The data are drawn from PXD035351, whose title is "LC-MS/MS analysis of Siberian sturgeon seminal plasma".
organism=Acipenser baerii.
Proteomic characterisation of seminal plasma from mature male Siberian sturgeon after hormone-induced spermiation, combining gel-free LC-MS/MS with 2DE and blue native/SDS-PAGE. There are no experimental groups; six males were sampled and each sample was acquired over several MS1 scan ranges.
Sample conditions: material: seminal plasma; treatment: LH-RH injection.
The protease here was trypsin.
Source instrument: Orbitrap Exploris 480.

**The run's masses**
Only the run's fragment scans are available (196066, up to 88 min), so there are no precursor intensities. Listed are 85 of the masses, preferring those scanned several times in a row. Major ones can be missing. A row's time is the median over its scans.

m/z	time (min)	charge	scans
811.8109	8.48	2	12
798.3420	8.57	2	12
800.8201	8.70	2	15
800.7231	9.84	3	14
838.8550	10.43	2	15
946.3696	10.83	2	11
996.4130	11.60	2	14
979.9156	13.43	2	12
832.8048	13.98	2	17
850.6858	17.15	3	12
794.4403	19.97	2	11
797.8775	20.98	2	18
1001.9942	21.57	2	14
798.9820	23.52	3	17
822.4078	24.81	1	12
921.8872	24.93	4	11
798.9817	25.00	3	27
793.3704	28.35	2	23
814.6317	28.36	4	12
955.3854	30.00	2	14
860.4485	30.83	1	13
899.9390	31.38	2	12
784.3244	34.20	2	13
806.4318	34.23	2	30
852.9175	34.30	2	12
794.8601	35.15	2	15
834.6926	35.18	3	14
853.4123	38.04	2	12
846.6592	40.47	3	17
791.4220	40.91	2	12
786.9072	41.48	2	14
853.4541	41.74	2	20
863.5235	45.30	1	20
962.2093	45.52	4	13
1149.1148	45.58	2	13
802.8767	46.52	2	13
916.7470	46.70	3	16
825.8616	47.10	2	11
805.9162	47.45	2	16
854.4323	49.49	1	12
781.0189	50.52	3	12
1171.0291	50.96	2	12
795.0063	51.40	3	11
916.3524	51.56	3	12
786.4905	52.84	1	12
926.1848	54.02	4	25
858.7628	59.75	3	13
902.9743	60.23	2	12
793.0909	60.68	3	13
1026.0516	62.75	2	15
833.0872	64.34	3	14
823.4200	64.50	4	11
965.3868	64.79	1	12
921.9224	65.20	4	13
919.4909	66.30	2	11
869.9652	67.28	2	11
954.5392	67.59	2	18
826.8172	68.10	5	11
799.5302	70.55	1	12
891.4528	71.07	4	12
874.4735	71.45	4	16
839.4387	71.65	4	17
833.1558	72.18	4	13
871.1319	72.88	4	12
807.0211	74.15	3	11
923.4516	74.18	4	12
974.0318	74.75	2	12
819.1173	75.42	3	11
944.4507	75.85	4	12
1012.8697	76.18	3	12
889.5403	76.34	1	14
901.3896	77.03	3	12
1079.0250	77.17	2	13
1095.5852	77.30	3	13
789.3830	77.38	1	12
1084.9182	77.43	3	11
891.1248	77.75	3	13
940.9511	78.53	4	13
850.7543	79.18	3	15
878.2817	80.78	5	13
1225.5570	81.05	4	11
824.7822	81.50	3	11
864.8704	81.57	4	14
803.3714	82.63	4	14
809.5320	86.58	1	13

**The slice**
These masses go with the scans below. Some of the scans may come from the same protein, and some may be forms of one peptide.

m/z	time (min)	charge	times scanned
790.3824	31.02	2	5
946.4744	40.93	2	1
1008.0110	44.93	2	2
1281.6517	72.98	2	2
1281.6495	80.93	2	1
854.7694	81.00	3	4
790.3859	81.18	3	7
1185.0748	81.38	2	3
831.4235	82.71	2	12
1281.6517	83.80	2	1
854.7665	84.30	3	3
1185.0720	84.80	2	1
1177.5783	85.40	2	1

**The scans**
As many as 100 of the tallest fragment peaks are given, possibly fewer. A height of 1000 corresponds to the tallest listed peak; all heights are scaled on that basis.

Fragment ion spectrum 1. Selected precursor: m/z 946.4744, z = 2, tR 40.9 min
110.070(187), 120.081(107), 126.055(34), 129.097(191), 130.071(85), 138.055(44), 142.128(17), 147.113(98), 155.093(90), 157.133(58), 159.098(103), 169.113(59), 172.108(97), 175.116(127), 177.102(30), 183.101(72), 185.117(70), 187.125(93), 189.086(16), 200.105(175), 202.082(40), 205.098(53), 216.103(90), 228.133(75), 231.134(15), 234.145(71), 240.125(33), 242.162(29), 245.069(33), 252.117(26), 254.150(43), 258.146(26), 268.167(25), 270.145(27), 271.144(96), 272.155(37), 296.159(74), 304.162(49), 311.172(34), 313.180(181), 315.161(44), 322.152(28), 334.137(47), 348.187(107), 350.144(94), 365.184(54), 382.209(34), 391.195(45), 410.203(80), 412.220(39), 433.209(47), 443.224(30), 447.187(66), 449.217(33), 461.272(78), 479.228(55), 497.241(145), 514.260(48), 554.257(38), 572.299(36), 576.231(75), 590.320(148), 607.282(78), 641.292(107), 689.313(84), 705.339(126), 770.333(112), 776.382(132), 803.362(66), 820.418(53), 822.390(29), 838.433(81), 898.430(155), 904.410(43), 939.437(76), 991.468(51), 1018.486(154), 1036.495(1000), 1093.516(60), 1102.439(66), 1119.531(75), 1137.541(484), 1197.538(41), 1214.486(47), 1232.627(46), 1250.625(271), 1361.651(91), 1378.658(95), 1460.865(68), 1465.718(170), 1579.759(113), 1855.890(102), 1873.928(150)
Interpreted peaks: [(147.113, "y1 +K"), (234.145, "y2 +S"), (348.187, "y3 +N"), (461.272, "y4 +L"), (590.320, "y5 +E"), (705.339, "y6 +D"), (776.382, "y7 +A"), (939.437, "y8 +Y"), (1036.495, "y9 +P"), (1137.541, "y10 +T"), (1250.625, "y11 +L"), (1465.718, "y13 +SQ"), (1579.759, "y14 +N"), (200.105, "b2 +QA"), (514.260, "b5 +LNS"), (572.299, "y5-H2O"), (1018.486, "y9-H2O"), (1119.531, "y10-H2O"), (1232.627, "y11-H2O"), (1361.651, "y12-NH3"), (296.159, "b3-NH3"), (410.203, "b4-NH3"), (497.241, "b5-NH3"), (838.433, "b8-H2O"), (172.108, "a2"), (202.082, "int. NS"), (228.133, "int. LN"), (433.209, "int. TPYA"), (443.224, "int. LNSQ"), (447.187, "int. PYAD"), (576.231, "int. PYADE"), (689.313, "int. PYADEL")]
Top candidate: QALNSQLTPYADELNSK
Conf.: 99%

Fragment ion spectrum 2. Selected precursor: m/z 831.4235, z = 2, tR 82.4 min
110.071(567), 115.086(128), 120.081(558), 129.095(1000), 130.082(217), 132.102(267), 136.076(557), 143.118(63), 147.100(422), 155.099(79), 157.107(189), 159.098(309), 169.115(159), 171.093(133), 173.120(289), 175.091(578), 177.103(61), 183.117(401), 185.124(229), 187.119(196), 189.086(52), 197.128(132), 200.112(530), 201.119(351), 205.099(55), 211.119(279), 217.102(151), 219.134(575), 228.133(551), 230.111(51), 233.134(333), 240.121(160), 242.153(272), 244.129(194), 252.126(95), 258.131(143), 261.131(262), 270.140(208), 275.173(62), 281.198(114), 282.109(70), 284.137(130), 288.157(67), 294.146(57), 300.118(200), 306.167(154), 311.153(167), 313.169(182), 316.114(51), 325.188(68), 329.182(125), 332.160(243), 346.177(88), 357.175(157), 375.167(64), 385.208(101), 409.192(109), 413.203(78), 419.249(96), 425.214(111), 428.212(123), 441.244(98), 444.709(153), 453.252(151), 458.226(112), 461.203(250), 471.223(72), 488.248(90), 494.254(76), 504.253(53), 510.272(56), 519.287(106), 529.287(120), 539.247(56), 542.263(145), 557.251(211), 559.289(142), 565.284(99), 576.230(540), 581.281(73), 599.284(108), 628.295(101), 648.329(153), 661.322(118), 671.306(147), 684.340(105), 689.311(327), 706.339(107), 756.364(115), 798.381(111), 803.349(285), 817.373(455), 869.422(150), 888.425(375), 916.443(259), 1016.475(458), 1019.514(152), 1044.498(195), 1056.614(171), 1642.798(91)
Interpreted peaks: [(132.102, "y1 +L"), (219.134, "y2 +S"), (306.167, "y3 +S"), (419.249, "y4 +L"), (228.133, "b2 +LN"), (325.188, "b3 +P"), (488.248, "b4 +Y"), (559.289, "b5 +A"), (803.349, "b7 +ED"), (916.443, "b8 +L"), (1044.498, "b9 +Q"), (288.157, "y3-H2O"), (529.287, "y5-H2O"), (471.223, "b4-NH3"), (542.263, "b5-NH3"), (671.306, "b6-NH3"), (136.076, "imm Y")]
Top candidate: LNPYAEDLQAQLSSL
Conf.: 99%

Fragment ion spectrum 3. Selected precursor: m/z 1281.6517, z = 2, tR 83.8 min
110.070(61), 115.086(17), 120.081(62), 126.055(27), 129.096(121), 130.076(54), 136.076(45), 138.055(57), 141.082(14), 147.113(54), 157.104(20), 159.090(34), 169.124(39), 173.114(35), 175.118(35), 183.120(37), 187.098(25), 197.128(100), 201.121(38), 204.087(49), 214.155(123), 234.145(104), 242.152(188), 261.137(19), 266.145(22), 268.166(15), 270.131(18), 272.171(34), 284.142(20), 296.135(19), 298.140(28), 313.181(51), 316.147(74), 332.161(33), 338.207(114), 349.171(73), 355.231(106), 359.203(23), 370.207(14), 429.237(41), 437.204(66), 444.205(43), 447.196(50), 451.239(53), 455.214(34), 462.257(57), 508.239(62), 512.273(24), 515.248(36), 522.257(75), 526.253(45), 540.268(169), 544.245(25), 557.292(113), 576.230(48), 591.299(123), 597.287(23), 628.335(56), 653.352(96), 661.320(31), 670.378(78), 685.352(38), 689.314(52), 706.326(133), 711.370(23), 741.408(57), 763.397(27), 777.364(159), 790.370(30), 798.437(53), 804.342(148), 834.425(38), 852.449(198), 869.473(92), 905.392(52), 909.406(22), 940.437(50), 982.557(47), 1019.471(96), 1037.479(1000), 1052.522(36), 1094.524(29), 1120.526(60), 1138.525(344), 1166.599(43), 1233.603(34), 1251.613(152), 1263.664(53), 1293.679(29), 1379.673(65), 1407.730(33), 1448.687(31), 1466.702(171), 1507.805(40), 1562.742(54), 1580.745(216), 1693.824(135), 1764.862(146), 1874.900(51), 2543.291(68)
Interpreted peaks: [(147.113, "y1 +K"), (234.145, "y2 +S"), (349.171, "y3 +N[+0.9840]"), (462.257, "y4 +L"), (591.299, "y5 +E"), (706.326, "y6 +D"), (777.364, "y7 +A"), (1037.479, "y9 +PY"), (1138.525, "y10 +T"), (1251.613, "y11 +L"), (1379.673, "y12 +Q"), (1466.702, "y13 +S"), (1580.745, "y14 +N"), (1693.824, "y15 +L"), (1764.862, "y16 +A"), (242.152, "b2 +QL"), (355.231, "b3 +L"), (557.292, "b5 +SD"), (670.378, "b6 +L"), (798.437, "b7 +Q"), (869.473, "b8 +A"), (982.557, "b9 +L"), (1019.471, "y9-H2O"), (1120.526, "y10-H2O"), (1233.603, "y11-H2O"), (1448.687, "y13-H2O"), (1562.742, "y14-H2O"), (1874.900, "y17-H2O"), (338.207, "b3-NH3"), (540.268, "b5-NH3"), (653.352, "b6-NH3"), (852.449, "b8-NH3"), (1166.599, "b11-NH3"), (1293.679, "b12-H2O"), (1507.805, "b14-H2O"), (214.155, "a2"), (201.121, "int. LS"), (332.161, "int. PYA"), (429.237, "int. LLSD"), (576.230, "int. PYADE"), (689.314, "int. PYADEL"), (136.076, "imm Y")]
Top candidate: QLLSDLQALNSQLTPYADELN[+0.9840]SK
Conf.: 99%

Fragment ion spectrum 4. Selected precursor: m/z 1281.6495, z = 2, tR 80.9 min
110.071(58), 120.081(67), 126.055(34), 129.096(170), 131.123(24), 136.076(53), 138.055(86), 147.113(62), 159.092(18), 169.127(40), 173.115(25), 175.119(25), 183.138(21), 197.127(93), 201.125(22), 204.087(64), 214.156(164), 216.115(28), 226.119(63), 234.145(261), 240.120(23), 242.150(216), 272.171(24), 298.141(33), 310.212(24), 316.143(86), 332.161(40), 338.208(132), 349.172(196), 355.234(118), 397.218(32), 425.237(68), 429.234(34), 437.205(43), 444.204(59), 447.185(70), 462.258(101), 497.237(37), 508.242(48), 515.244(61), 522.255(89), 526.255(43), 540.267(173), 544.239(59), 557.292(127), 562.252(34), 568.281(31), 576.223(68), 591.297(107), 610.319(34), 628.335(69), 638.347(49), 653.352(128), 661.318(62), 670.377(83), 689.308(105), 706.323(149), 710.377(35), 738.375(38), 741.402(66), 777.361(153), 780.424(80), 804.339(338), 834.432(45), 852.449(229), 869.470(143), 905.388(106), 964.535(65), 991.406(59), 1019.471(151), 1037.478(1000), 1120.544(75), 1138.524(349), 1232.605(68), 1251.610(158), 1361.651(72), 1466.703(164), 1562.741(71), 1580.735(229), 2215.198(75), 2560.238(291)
The same precursor as scan 3, but 3 min earlier. Recurring here: that scan's y5, y6, y7, y9, y10, y11, y13 and y14.
Interpreted peaks: [(147.113, "y1 +K"), (234.145, "y2 +S"), (349.172, "y3 +N[+0.9840]"), (462.258, "y4 +L"), (591.297, "y5 +E"), (706.323, "y6 +D"), (777.361, "y7 +A"), (1037.478, "y9 +PY"), (1138.524, "y10 +T"), (1251.610, "y11 +L"), (1466.703, "y13 +SQ"), (1580.735, "y14 +N"), (242.150, "b2 +QL"), (355.234, "b3 +L"), (557.292, "b5 +SD"), (670.377, "b6 +L"), (869.470, "b8 +QA"), (1019.471, "y9-H2O"), (1361.651, "y12-H2O"), (1562.741, "y14-H2O"), (338.208, "b3-NH3"), (425.237, "b4-NH3"), (540.267, "b5-NH3"), (653.352, "b6-NH3"), (780.424, "b7-H2O"), (852.449, "b8-NH3"), (214.156, "a2"), (201.125, "int. LS"), (332.161, "int. PYA"), (429.234, "int. LLSD"), (447.185, "int. PYAD"), (136.076, "imm Y")]
Top candidate: QLLSDLQALNSQLTPYADELN[+0.9840]SK
Conf.: 99%

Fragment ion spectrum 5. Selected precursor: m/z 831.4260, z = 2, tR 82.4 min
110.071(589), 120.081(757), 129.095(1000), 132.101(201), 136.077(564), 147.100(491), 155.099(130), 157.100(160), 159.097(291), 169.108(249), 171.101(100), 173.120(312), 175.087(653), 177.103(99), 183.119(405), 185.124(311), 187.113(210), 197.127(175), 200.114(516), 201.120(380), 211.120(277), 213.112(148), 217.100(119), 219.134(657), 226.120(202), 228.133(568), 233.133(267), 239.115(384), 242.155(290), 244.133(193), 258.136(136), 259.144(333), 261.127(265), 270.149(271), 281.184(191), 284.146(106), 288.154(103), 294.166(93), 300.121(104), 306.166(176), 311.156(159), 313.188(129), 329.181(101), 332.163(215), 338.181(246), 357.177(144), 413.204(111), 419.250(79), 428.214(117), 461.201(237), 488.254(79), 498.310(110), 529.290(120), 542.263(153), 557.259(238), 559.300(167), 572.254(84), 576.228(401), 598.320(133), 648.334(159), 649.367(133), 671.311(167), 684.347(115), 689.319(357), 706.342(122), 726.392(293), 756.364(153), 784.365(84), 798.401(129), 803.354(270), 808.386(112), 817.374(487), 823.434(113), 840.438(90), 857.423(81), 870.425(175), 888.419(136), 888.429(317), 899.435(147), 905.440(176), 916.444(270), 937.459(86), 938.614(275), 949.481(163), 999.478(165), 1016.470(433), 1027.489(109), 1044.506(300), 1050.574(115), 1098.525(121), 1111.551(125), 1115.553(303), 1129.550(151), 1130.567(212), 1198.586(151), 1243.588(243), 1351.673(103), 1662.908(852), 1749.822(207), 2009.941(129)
Same precursor as scan 2 and at about the same time. The peaks in common include scan 2's b4, b7, b8, b9, y1, y2, y3 and y4.
Interpreted peaks: [(132.101, "y1 +L"), (219.134, "y2 +S"), (306.166, "y3 +S"), (419.250, "y4 +L"), (228.133, "b2 +LN"), (488.254, "b4 +PY"), (803.354, "b7 +AED"), (916.444, "b8 +L"), (1044.506, "b9 +Q"), (1115.553, "b10 +A"), (1243.588, "b11 +Q"), (201.120, "y2-H2O"), (288.154, "y3-H2O"), (529.290, "y5-H2O"), (542.263, "b5-NH3"), (671.311, "b6-NH3"), (1027.489, "b9-NH3"), (1098.525, "b10-NH3"), (313.188, "int. LQA"), (329.181, "int. QLS"), (332.163, "int. PYA"), (357.177, "int. DLQ"), (428.214, "int. DLQA"), (461.201, "int. PYAE"), (576.228, "int. PYAED"), (136.077, "imm Y")]
Top candidate: LNPYAEDLQAQLSSL
Conf.: 99%

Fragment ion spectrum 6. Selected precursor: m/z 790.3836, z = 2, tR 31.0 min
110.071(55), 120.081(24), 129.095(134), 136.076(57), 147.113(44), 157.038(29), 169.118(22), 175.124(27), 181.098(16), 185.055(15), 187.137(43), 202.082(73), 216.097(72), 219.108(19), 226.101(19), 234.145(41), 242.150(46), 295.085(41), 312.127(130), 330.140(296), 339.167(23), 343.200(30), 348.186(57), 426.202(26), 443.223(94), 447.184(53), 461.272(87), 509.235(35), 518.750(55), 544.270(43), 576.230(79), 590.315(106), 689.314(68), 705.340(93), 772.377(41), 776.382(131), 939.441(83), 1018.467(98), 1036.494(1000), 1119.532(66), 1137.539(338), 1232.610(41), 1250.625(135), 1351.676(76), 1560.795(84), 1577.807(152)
Relative to scan 1, this peptide measures about 312.18 Da lighter. Shared peaks include that scan's y4, y5, y6, y7, y8, y9, y10 and y11. Shifted by that mass: that scan's b5 to 202.082 (b2 here).
Interpreted peaks: [(147.113, "y1 +K"), (234.145, "y2 +S"), (348.186, "y3 +N"), (461.272, "y4 +L"), (590.315, "y5 +E"), (705.340, "y6 +D"), (776.382, "y7 +A"), (939.441, "y8 +Y"), (1036.494, "y9 +P"), (518.750, "y9 2+"), (1137.539, "y10 +T"), (1250.625, "y11 +L"), (202.082, "b2 +NS"), (330.140, "b3 +Q"), (443.223, "b4 +L"), (544.270, "b5 +T"), (1119.532, "y10-H2O"), (1232.610, "y11-H2O"), (185.055, "b2-NH3"), (312.127, "b3-H2O"), (426.202, "b4-NH3"), (216.097, "int. SQ"), (242.150, "int. QL"), (343.200, "int. QLT"), (447.184, "int. PYAD"), (576.230, "int. PYADE"), (689.314, "int. PYADEL"), (136.076, "imm Y")]
Top candidate: NSQLTPYADELNSK
Conf.: 99%

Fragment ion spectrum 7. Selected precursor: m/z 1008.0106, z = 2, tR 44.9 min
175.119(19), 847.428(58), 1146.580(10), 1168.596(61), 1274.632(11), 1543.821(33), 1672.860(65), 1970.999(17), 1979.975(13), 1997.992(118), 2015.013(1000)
Interpreted peaks: [(175.119, "y1 +R"), (847.428, "y7"), (1146.580, "y10 +ALD"), (1274.632, "y11 +Q"), (1543.821, "y13 +LR"), (1672.860, "y14 +E"), (1168.596, "b10"), (2015.013, "prec")]
Top candidate: NIDELRQALDQNSETLR
Conf.: 90%

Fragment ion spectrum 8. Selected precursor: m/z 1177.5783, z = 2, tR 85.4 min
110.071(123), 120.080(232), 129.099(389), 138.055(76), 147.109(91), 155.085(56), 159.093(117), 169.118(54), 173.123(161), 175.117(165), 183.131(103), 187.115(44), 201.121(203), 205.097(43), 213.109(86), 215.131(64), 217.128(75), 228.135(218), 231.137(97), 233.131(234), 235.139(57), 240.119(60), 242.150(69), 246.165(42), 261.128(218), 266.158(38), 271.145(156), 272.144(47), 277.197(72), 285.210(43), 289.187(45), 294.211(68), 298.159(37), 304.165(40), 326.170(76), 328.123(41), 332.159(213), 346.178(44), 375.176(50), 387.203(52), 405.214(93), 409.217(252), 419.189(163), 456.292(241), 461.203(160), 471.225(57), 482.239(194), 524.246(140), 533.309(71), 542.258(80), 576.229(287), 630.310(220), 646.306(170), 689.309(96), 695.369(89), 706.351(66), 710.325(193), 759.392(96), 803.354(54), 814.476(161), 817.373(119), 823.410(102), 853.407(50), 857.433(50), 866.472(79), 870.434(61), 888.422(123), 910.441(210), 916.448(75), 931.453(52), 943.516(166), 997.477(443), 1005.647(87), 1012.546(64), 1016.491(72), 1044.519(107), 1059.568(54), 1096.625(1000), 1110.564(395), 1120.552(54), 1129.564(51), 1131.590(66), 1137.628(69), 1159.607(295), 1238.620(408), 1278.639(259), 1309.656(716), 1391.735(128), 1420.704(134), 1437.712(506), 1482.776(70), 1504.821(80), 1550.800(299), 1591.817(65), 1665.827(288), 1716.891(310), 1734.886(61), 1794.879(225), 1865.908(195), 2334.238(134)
Interpreted peaks: [(175.117, "y1 +R"), (409.217, "y3 +SF"), (524.246, "y4 +D"), (710.325, "y5 +W"), (823.410, "y6 +L"), (910.441, "y7 +S"), (997.477, "y8 +S"), (1110.564, "y9 +L"), (1238.620, "y10 +Q"), (1309.656, "y11 +A"), (1437.712, "y12 +Q"), (1550.800, "y13 +L"), (1665.827, "y14 +D"), (1794.879, "y15 +E"), (1865.908, "y16 +A"), (1120.552, "y19 2+ +NPY"), (228.135, "b2 +LN"), (803.354, "b7"), (916.448, "b8 +L"), (1044.519, "b9 +Q"), (1420.704, "y12-NH3"), (471.225, "b4-NH3"), (542.258, "b5-NH3"), (332.159, "int. PYA"), (387.203, "int. SLW"), (461.203, "int. PYAE"), (576.229, "int. PYAED"), (120.080, "imm F"), (159.093, "imm W")]
Top candidate: LNPYAEDLQAQLSSLWDSFR selected as M+1
Conf.: 99%

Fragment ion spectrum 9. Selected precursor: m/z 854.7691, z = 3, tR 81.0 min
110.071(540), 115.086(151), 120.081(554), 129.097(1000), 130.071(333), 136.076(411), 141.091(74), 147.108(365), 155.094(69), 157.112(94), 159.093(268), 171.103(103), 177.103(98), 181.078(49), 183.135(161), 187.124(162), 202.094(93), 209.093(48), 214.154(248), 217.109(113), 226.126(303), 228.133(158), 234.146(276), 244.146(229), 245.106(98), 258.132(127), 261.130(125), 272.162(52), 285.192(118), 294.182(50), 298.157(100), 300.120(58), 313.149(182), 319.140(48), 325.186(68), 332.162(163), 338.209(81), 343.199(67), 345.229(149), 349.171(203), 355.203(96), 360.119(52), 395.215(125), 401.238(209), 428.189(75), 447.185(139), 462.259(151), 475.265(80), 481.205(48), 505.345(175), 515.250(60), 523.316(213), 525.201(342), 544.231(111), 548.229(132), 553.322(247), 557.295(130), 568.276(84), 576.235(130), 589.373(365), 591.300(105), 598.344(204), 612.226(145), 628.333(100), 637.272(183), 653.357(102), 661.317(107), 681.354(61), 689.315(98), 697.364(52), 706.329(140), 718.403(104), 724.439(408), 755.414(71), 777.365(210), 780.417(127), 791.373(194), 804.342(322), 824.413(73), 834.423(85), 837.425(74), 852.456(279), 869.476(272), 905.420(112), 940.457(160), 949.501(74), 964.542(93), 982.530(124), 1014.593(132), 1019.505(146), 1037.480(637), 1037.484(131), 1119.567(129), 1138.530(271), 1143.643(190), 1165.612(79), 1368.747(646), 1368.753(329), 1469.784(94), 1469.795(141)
Same neutral mass as scan 4, in a different charge state and at about the same time. Recurring here: that scan's y2, y3, y4, y5, y6, y7, y9 and y10.
Interpreted peaks: [(234.146, "y2 +SK"), (349.171, "y3 +N[+0.9840]"), (462.259, "y4 +L"), (591.300, "y5 +E"), (706.329, "y6 +D"), (777.365, "y7 +A"), (1037.480, "y9 +PY"), (1138.530, "y10 +T"), (557.295, "b5"), (869.476, "b8 +LQA"), (338.209, "b3-NH3"), (653.357, "b6-NH3"), (852.456, "b8-NH3"), (964.542, "b9-H2O"), (214.154, "a2"), (325.186, "int. QLT-H2O"), (332.162, "int. PYA"), (343.199, "int. QLT"), (447.185, "int. PYAD"), (576.235, "int. PYADE"), (689.315, "int. PYADEL"), (136.076, "imm Y")]
Top candidate: QLLSDLQALNSQLTPYADELN[+0.9840]SK
Conf.: 90%

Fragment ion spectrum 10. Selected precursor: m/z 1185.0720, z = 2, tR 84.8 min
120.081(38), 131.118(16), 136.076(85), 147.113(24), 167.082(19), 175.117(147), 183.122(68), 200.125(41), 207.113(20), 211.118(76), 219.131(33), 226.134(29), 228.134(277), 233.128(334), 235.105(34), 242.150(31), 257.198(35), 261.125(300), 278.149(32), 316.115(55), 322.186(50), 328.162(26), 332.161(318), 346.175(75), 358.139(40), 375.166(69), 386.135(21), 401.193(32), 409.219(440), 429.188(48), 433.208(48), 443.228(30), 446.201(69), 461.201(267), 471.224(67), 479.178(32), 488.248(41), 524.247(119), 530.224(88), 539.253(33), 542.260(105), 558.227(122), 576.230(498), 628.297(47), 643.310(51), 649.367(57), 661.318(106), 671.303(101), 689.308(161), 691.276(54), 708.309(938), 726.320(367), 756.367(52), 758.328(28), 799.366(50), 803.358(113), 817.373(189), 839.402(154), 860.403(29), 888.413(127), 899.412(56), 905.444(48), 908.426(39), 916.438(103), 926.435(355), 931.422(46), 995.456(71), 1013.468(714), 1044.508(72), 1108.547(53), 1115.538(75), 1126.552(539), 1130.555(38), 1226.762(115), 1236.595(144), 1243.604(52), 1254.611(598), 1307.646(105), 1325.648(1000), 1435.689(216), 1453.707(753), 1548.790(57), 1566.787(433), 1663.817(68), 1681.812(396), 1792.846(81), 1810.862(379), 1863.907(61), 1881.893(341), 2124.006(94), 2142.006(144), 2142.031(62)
Against scan 5, this peptide measures about 707.29 Da heavier. The peaks in common include scan 5's b2, b4, b7, b8, b9, b10 and b11. Moved by the same mass: scan 5's y1 to 839.402 (y6 here), y2 to 926.435 (y7 here), y3 to 1013.468 (y8 here), y4 to 1126.552 (y9 here).
Interpreted peaks: [(175.117, "y1 +R"), (322.186, "y2 +F"), (409.219, "y3 +S"), (524.247, "y4 +D"), (726.320, "y5 +W[+15.9949]"), (839.402, "y6 +L"), (926.435, "y7 +S"), (1013.468, "y8 +S"), (1126.552, "y9 +L"), (1254.611, "y10 +Q"), (1325.648, "y11 +A"), (1453.707, "y12 +Q"), (1566.787, "y13 +L"), (1681.812, "y14 +D"), (1810.862, "y15 +E"), (1881.893, "y16 +A"), (2142.006, "y18 +PY"), (228.134, "b2 +LN"), (488.248, "b4 +PY"), (803.358, "b7 +AED"), (916.438, "b8 +L"), (1044.508, "b9 +Q"), (1115.538, "b10 +A"), (1243.604, "b11 +Q"), (708.309, "y5-H2O"), (908.426, "y7-H2O"), (995.456, "y8-H2O"), (1108.547, "y9-H2O"), (1236.595, "y10-H2O"), (1307.646, "y11-H2O"), (1435.689, "y12-H2O"), (1548.790, "y13-H2O"), (1663.817, "y14-H2O"), (1792.846, "y15-H2O"), (2124.006, "y18-H2O"), (471.224, "b4-NH3"), (542.260, "b5-NH3"), (671.303, "b6-NH3"), (899.412, "b8-NH3"), (233.128, "int. PY-CO"), (242.150, "int. LQ"), (261.125, "int. PY"), (316.115, "int. AED"), (328.162, "int. QAQ"), (332.161, "int. PYA"), (375.166, "int. NPY"), (446.201, "int. NPYA"), (461.201, "int. PYAE"), (479.178, "int. YAED"), (576.230, "int. PYAED"), (120.081, "imm F"), (136.076, "imm Y")]
Top candidate: LNPYAEDLQAQLSSLW[+15.9949]DSFR
Conf.: 90%

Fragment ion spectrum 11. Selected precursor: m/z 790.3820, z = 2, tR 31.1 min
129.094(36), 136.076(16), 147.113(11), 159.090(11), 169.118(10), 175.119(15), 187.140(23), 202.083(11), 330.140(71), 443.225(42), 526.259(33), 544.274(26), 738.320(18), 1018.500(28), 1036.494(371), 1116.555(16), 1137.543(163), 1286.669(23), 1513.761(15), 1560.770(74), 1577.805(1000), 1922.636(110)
The same precursor as scan 6 and at about the same time. Recurring here: scan 6's b2, b3, b4, b5, y1, y9 and y10.
Interpreted peaks: [(147.113, "y1 +K"), (1036.494, "y9"), (1137.543, "y10 +T"), (202.083, "b2 +NS"), (330.140, "b3 +Q"), (443.225, "b4 +L"), (544.274, "b5 +T"), (526.259, "b5-H2O"), (136.076, "imm Y")]
Top candidate: NSQLTPYADELNSK
Conf.: 90%

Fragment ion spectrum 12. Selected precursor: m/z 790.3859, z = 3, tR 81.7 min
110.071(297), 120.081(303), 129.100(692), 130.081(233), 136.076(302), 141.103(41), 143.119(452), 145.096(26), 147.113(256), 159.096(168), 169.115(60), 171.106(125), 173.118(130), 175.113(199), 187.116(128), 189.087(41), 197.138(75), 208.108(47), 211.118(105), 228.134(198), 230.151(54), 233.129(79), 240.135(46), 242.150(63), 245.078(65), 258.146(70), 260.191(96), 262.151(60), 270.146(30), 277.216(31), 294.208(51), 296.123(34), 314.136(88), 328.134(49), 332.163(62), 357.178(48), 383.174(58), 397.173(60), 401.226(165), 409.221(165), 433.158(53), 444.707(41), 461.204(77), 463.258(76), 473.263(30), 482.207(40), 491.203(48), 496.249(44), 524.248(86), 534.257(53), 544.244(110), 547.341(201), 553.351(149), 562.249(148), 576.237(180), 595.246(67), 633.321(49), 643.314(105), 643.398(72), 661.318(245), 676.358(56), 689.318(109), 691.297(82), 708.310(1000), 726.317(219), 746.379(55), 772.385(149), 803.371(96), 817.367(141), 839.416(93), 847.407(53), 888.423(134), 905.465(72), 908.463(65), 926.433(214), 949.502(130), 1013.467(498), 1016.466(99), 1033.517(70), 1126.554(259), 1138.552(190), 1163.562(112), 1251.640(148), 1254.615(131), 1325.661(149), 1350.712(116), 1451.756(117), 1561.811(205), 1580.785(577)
The same neutral mass as scan 10, at another charge, but 3 min earlier. Shared peaks include that scan's y4, y5, y6, y7, y8, y9, y10 and y11.
Interpreted peaks: [(409.221, "y3 +SFR"), (524.248, "y4 +D"), (726.317, "y5 +W[+15.9949]"), (839.416, "y6 +L"), (926.433, "y7 +S"), (1013.467, "y8 +S"), (1126.554, "y9 +L"), (1254.615, "y10 +Q"), (1325.661, "y11 +A"), (228.134, "b2 +LN"), (803.371, "b7"), (708.310, "y5-H2O"), (332.163, "int. PYA"), (357.178, "int. DLQ"), (461.204, "int. PYAE"), (689.318, "int. PYAEDL"), (120.081, "imm F"), (136.076, "imm Y")]
Top candidate: LNPYAEDLQAQLSSLW[+15.9949]DSFR
Conf.: 90%

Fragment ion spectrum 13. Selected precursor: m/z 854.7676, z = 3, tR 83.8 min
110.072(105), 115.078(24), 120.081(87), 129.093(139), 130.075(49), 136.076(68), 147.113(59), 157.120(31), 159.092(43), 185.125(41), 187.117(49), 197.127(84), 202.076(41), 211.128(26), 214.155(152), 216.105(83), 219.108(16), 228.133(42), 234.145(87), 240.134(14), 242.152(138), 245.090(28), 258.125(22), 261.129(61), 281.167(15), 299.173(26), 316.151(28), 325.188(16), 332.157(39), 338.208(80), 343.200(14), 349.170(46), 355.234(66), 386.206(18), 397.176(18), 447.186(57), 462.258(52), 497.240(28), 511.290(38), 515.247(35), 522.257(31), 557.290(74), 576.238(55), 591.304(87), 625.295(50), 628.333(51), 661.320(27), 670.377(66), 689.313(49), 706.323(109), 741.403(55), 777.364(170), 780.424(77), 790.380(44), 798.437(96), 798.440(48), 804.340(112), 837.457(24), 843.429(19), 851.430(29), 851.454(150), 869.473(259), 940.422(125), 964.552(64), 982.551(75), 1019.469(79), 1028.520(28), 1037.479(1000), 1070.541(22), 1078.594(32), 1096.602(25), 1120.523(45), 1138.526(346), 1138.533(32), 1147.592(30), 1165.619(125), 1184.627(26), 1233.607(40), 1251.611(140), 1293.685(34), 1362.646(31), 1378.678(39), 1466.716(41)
Same neutral mass as scan 4, at another charge, but 3 min later. The peaks in common include that scan's y4, y5, y6, y7, y9, y10, y11 and y13.
Interpreted peaks: [(147.113, "y1 +K"), (234.145, "y2 +S"), (349.170, "y3 +N[+0.9840]"), (462.258, "y4 +L"), (591.304, "y5 +E"), (706.323, "y6 +D"), (777.364, "y7 +A"), (940.422, "y8 +Y"), (1037.479, "y9 +P"), (1138.526, "y10 +T"), (1251.611, "y11 +L"), (1466.716, "y13 +SQ"), (242.152, "b2 +QL"), (355.234, "b3 +L"), (557.290, "b5 +SD"), (670.377, "b6 +L"), (798.437, "b7 +Q"), (869.473, "b8 +A"), (982.551, "b9 +L"), (1096.602, "b10 +N"), (1019.469, "y9-H2O"), (1120.523, "y10-H2O"), (1233.607, "y11-H2O"), (1362.646, "y12-NH3"), (338.208, "b3-NH3"), (780.424, "b7-H2O"), (851.454, "b8-H2O"), (964.552, "b9-H2O"), (1078.594, "b10-H2O"), (1165.619, "b11-H2O"), (1293.685, "b12-H2O"), (214.155, "a2"), (228.133, "int. LN"), (299.173, "int. ALN"), (316.151, "int. LSD"), (325.188, "int. QLT-H2O"), (343.200, "int. QLT"), (386.206, "int. ALNS"), (447.186, "int. PYAD"), (689.313, "int. PYADEL"), (136.076, "imm Y")]
Top candidate: QLLSDLQALNSQLTPYADELN[+0.9840]SK
Conf.: 99%

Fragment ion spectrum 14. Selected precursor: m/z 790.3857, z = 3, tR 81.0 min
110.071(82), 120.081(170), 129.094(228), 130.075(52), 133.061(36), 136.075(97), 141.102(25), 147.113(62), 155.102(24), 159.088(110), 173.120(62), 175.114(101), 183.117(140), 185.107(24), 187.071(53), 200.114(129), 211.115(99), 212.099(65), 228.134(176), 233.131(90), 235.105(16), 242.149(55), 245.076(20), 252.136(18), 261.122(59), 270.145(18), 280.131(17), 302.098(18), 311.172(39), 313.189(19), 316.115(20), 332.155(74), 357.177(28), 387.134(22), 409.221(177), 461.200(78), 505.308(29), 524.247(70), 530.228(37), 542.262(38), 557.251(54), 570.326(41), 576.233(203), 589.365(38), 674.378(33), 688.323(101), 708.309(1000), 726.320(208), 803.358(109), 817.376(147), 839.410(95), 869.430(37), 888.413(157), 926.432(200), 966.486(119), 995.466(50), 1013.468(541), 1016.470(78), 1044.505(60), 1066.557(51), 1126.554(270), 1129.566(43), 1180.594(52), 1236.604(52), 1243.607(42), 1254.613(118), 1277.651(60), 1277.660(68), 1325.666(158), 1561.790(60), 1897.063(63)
The same precursor as scan 12. Recurring here: scan 12's y4, y5, y6, y7, y8, y9, y10 and y11.
Interpreted peaks: [(409.221, "y3 +SFR"), (524.247, "y4 +D"), (726.320, "y5 +W[+15.9949]"), (839.410, "y6 +L"), (926.432, "y7 +S"), (1013.468, "y8 +S"), (1126.554, "y9 +L"), (1254.613, "y10 +Q"), (1325.666, "y11 +A"), (228.134, "b2 +LN"), (688.323, "b6"), (803.358, "b7 +D"), (1044.505, "b9 +LQ"), (1243.607, "b11 +AQ"), (708.309, "y5-H2O"), (995.466, "y8-H2O"), (1236.604, "y10-H2O"), (542.262, "b5-NH3"), (242.149, "int. LQ"), (245.076, "int. ED"), (261.122, "int. PY"), (313.189, "int. LQA"), (316.115, "int. AED"), (357.177, "int. DLQ"), (576.233, "int. PYAED"), (120.081, "imm F"), (136.075, "imm Y")]
Top candidate: LNPYAEDLQAQLSSLW[+15.9949]DSFR
Conf.: 90%

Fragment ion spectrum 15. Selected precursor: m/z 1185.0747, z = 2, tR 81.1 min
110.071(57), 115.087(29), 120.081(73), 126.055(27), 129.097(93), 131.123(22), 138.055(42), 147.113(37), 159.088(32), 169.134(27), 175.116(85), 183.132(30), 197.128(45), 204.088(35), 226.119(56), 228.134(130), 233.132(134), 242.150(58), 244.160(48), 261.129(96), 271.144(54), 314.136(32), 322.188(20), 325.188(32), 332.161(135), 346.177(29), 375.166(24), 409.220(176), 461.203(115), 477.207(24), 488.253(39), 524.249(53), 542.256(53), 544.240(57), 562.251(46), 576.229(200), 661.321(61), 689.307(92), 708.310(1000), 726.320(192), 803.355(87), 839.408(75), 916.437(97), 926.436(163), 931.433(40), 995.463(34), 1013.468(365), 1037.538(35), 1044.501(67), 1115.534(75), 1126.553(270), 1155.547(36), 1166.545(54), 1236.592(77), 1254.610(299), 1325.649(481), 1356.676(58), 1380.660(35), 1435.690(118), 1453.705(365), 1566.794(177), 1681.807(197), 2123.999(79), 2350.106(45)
The same neutral mass as scan 14, in a different charge state and at about the same time. The peaks in common include that scan's y4, y5, y6, y7, y8, y9, y10 and y11.
Interpreted peaks: [(175.116, "y1 +R"), (322.188, "y2 +F"), (409.220, "y3 +S"), (524.249, "y4 +D"), (726.320, "y5 +W[+15.9949]"), (839.408, "y6 +L"), (926.436, "y7 +S"), (1013.468, "y8 +S"), (1126.553, "y9 +L"), (1254.610, "y10 +Q"), (1325.649, "y11 +A"), (1453.705, "y12 +Q"), (1566.794, "y13 +L"), (1681.807, "y14 +D"), (228.134, "b2 +LN"), (325.188, "b3 +P"), (488.253, "b4 +Y"), (803.355, "b7 +AED"), (916.437, "b8 +L"), (1044.501, "b9 +Q"), (1115.534, "b10 +A"), (1356.676, "b12 +QL"), (708.310, "y5-H2O"), (995.463, "y8-H2O"), (1236.592, "y10-H2O"), (1435.690, "y12-H2O"), (2123.999, "y18-H2O"), (542.256, "b5-NH3"), (242.150, "int. LQ"), (332.161, "int. PYA"), (375.166, "int. NPY"), (461.203, "int. PYAE"), (576.229, "int. PYAED"), (120.081, "imm F")]
Top candidate: LNPYAEDLQAQLSSLW[+15.9949]DSFR
Conf.: 90%

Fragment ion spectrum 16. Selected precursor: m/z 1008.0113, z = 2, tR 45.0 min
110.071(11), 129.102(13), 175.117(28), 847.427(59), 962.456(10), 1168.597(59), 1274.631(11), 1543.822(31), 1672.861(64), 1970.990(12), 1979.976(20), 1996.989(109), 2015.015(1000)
Same precursor as scan 7 and at about the same time. Shared peaks include scan 7's b10, y1, y7, y11, y13 and y14.
Interpreted peaks: [(175.117, "y1 +R"), (847.427, "y7"), (962.456, "y8 +D"), (1274.631, "y11 +QAL"), (1543.822, "y13 +LR"), (1672.861, "y14 +E"), (1168.597, "b10"), (2015.015, "prec")]
Top candidate: NIDELRQALDQNSETLR
Conf.: 90%

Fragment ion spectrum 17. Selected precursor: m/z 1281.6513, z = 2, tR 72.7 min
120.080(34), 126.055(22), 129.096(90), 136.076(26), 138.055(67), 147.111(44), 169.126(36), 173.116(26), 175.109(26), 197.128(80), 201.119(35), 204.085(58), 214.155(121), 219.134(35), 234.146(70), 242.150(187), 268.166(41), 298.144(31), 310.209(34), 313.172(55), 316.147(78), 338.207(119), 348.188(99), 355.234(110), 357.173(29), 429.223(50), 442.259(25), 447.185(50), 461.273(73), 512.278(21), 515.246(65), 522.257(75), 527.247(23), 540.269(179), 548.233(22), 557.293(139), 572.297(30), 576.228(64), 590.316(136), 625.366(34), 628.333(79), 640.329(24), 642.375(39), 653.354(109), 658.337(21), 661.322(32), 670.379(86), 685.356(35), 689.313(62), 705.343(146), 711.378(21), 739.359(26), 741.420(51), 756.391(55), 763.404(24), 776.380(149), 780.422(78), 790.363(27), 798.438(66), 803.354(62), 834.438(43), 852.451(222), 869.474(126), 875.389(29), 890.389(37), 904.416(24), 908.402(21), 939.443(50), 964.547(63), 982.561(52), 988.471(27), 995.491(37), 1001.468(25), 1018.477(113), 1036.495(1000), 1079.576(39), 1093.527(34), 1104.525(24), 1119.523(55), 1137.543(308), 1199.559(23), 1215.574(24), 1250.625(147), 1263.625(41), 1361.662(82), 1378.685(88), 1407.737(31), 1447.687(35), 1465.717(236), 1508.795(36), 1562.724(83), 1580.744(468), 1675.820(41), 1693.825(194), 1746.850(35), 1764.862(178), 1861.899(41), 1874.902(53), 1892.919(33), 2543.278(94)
Same precursor as scan 3, but 11 min earlier. A modification may sit on another residue here, which would move the fragments between the two sites. Recurring here: that scan's b7, b8, b9, y1, y2, y14, y15 and y16.
Interpreted peaks: [(147.111, "y1 +K"), (234.146, "y2 +S"), (348.188, "y3 +N"), (461.273, "y4 +L"), (590.316, "y5 +E"), (705.343, "y6 +D"), (776.380, "y7 +A"), (939.443, "y8 +Y"), (1036.495, "y9 +P"), (1137.543, "y10 +T"), (1250.625, "y11 +L"), (1378.685, "y12 +Q"), (1465.717, "y13 +S"), (1580.744, "y14 +N[+0.9840]"), (1693.825, "y15 +L"), (1764.862, "y16 +A"), (1892.919, "y17 +Q"), (242.150, "b2 +QL"), (355.234, "b3 +L"), (557.293, "b5 +SD"), (670.379, "b6 +L"), (798.438, "b7 +Q"), (869.474, "b8 +A"), (982.561, "b9 +L"), (572.297, "y5-H2O"), (1018.477, "y9-H2O"), (1119.523, "y10-H2O"), (1361.662, "y12-NH3"), (1562.724, "y14-H2O"), (1675.820, "y15-H2O"), (1746.850, "y16-H2O"), (1874.902, "y17-H2O"), (338.207, "b3-NH3"), (540.269, "b5-NH3"), (653.354, "b6-NH3"), (780.422, "b7-H2O"), (852.451, "b8-NH3"), (964.547, "b9-H2O"), (1079.576, "b10-H2O"), (1407.737, "b13-H2O"), (1508.795, "b14-H2O"), (214.155, "a2"), (447.185, "int. PYAD"), (576.228, "int. PYADE"), (689.313, "int. PYADEL"), (136.076, "imm Y")]
Top candidate: QLLSDLQALN[+0.9840]SQLTPYADELNSK
Conf.: 99%

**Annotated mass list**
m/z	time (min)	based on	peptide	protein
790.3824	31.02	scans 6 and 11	NSQLTPYADELNSK	apoeb
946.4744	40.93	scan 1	QALNSQLTPYADELNSK	apoeb
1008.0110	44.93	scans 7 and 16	NIDELRQALDQNSETLR	apoeb
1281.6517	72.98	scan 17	QLLSDLQALN[+0.9840]SQLTPYADELNSK	apoeb
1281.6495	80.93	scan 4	QLLSDLQALNSQLTPYADELN[+0.9840]SK	apoeb
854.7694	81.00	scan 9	QLLSDLQALNSQLTPYADELN[+0.9840]SK	apoeb
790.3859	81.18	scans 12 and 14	LNPYAEDLQAQLSSLW[+15.9949]DSFR	apoeb
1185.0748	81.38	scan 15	LNPYAEDLQAQLSSLW[+15.9949]DSFR	apoeb
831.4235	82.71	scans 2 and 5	LNPYAEDLQAQLSSL	apoeb
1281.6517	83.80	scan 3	QLLSDLQALNSQLTPYADELN[+0.9840]SK	apoeb
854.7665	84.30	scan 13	QLLSDLQALNSQLTPYADELN[+0.9840]SK	apoeb
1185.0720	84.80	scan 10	LNPYAEDLQAQLSSLW[+15.9949]DSFR	apoeb
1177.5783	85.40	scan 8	LNPYAEDLQAQLSSLWDSFR selected as M+1	apoeb

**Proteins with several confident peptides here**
- Scans 1, 2, 3, 4, 5, 6, 7, 8, 9, 10, 11, 12, 13, 14, 15, 16 and 17: 6 peptides of Apolipoprotein A-IV (apoeb, A0AAD8CTK5, Acipenser oxyrinchus). These scans cover residues 106-128, 132-148 and 228-247 of its 251 residues.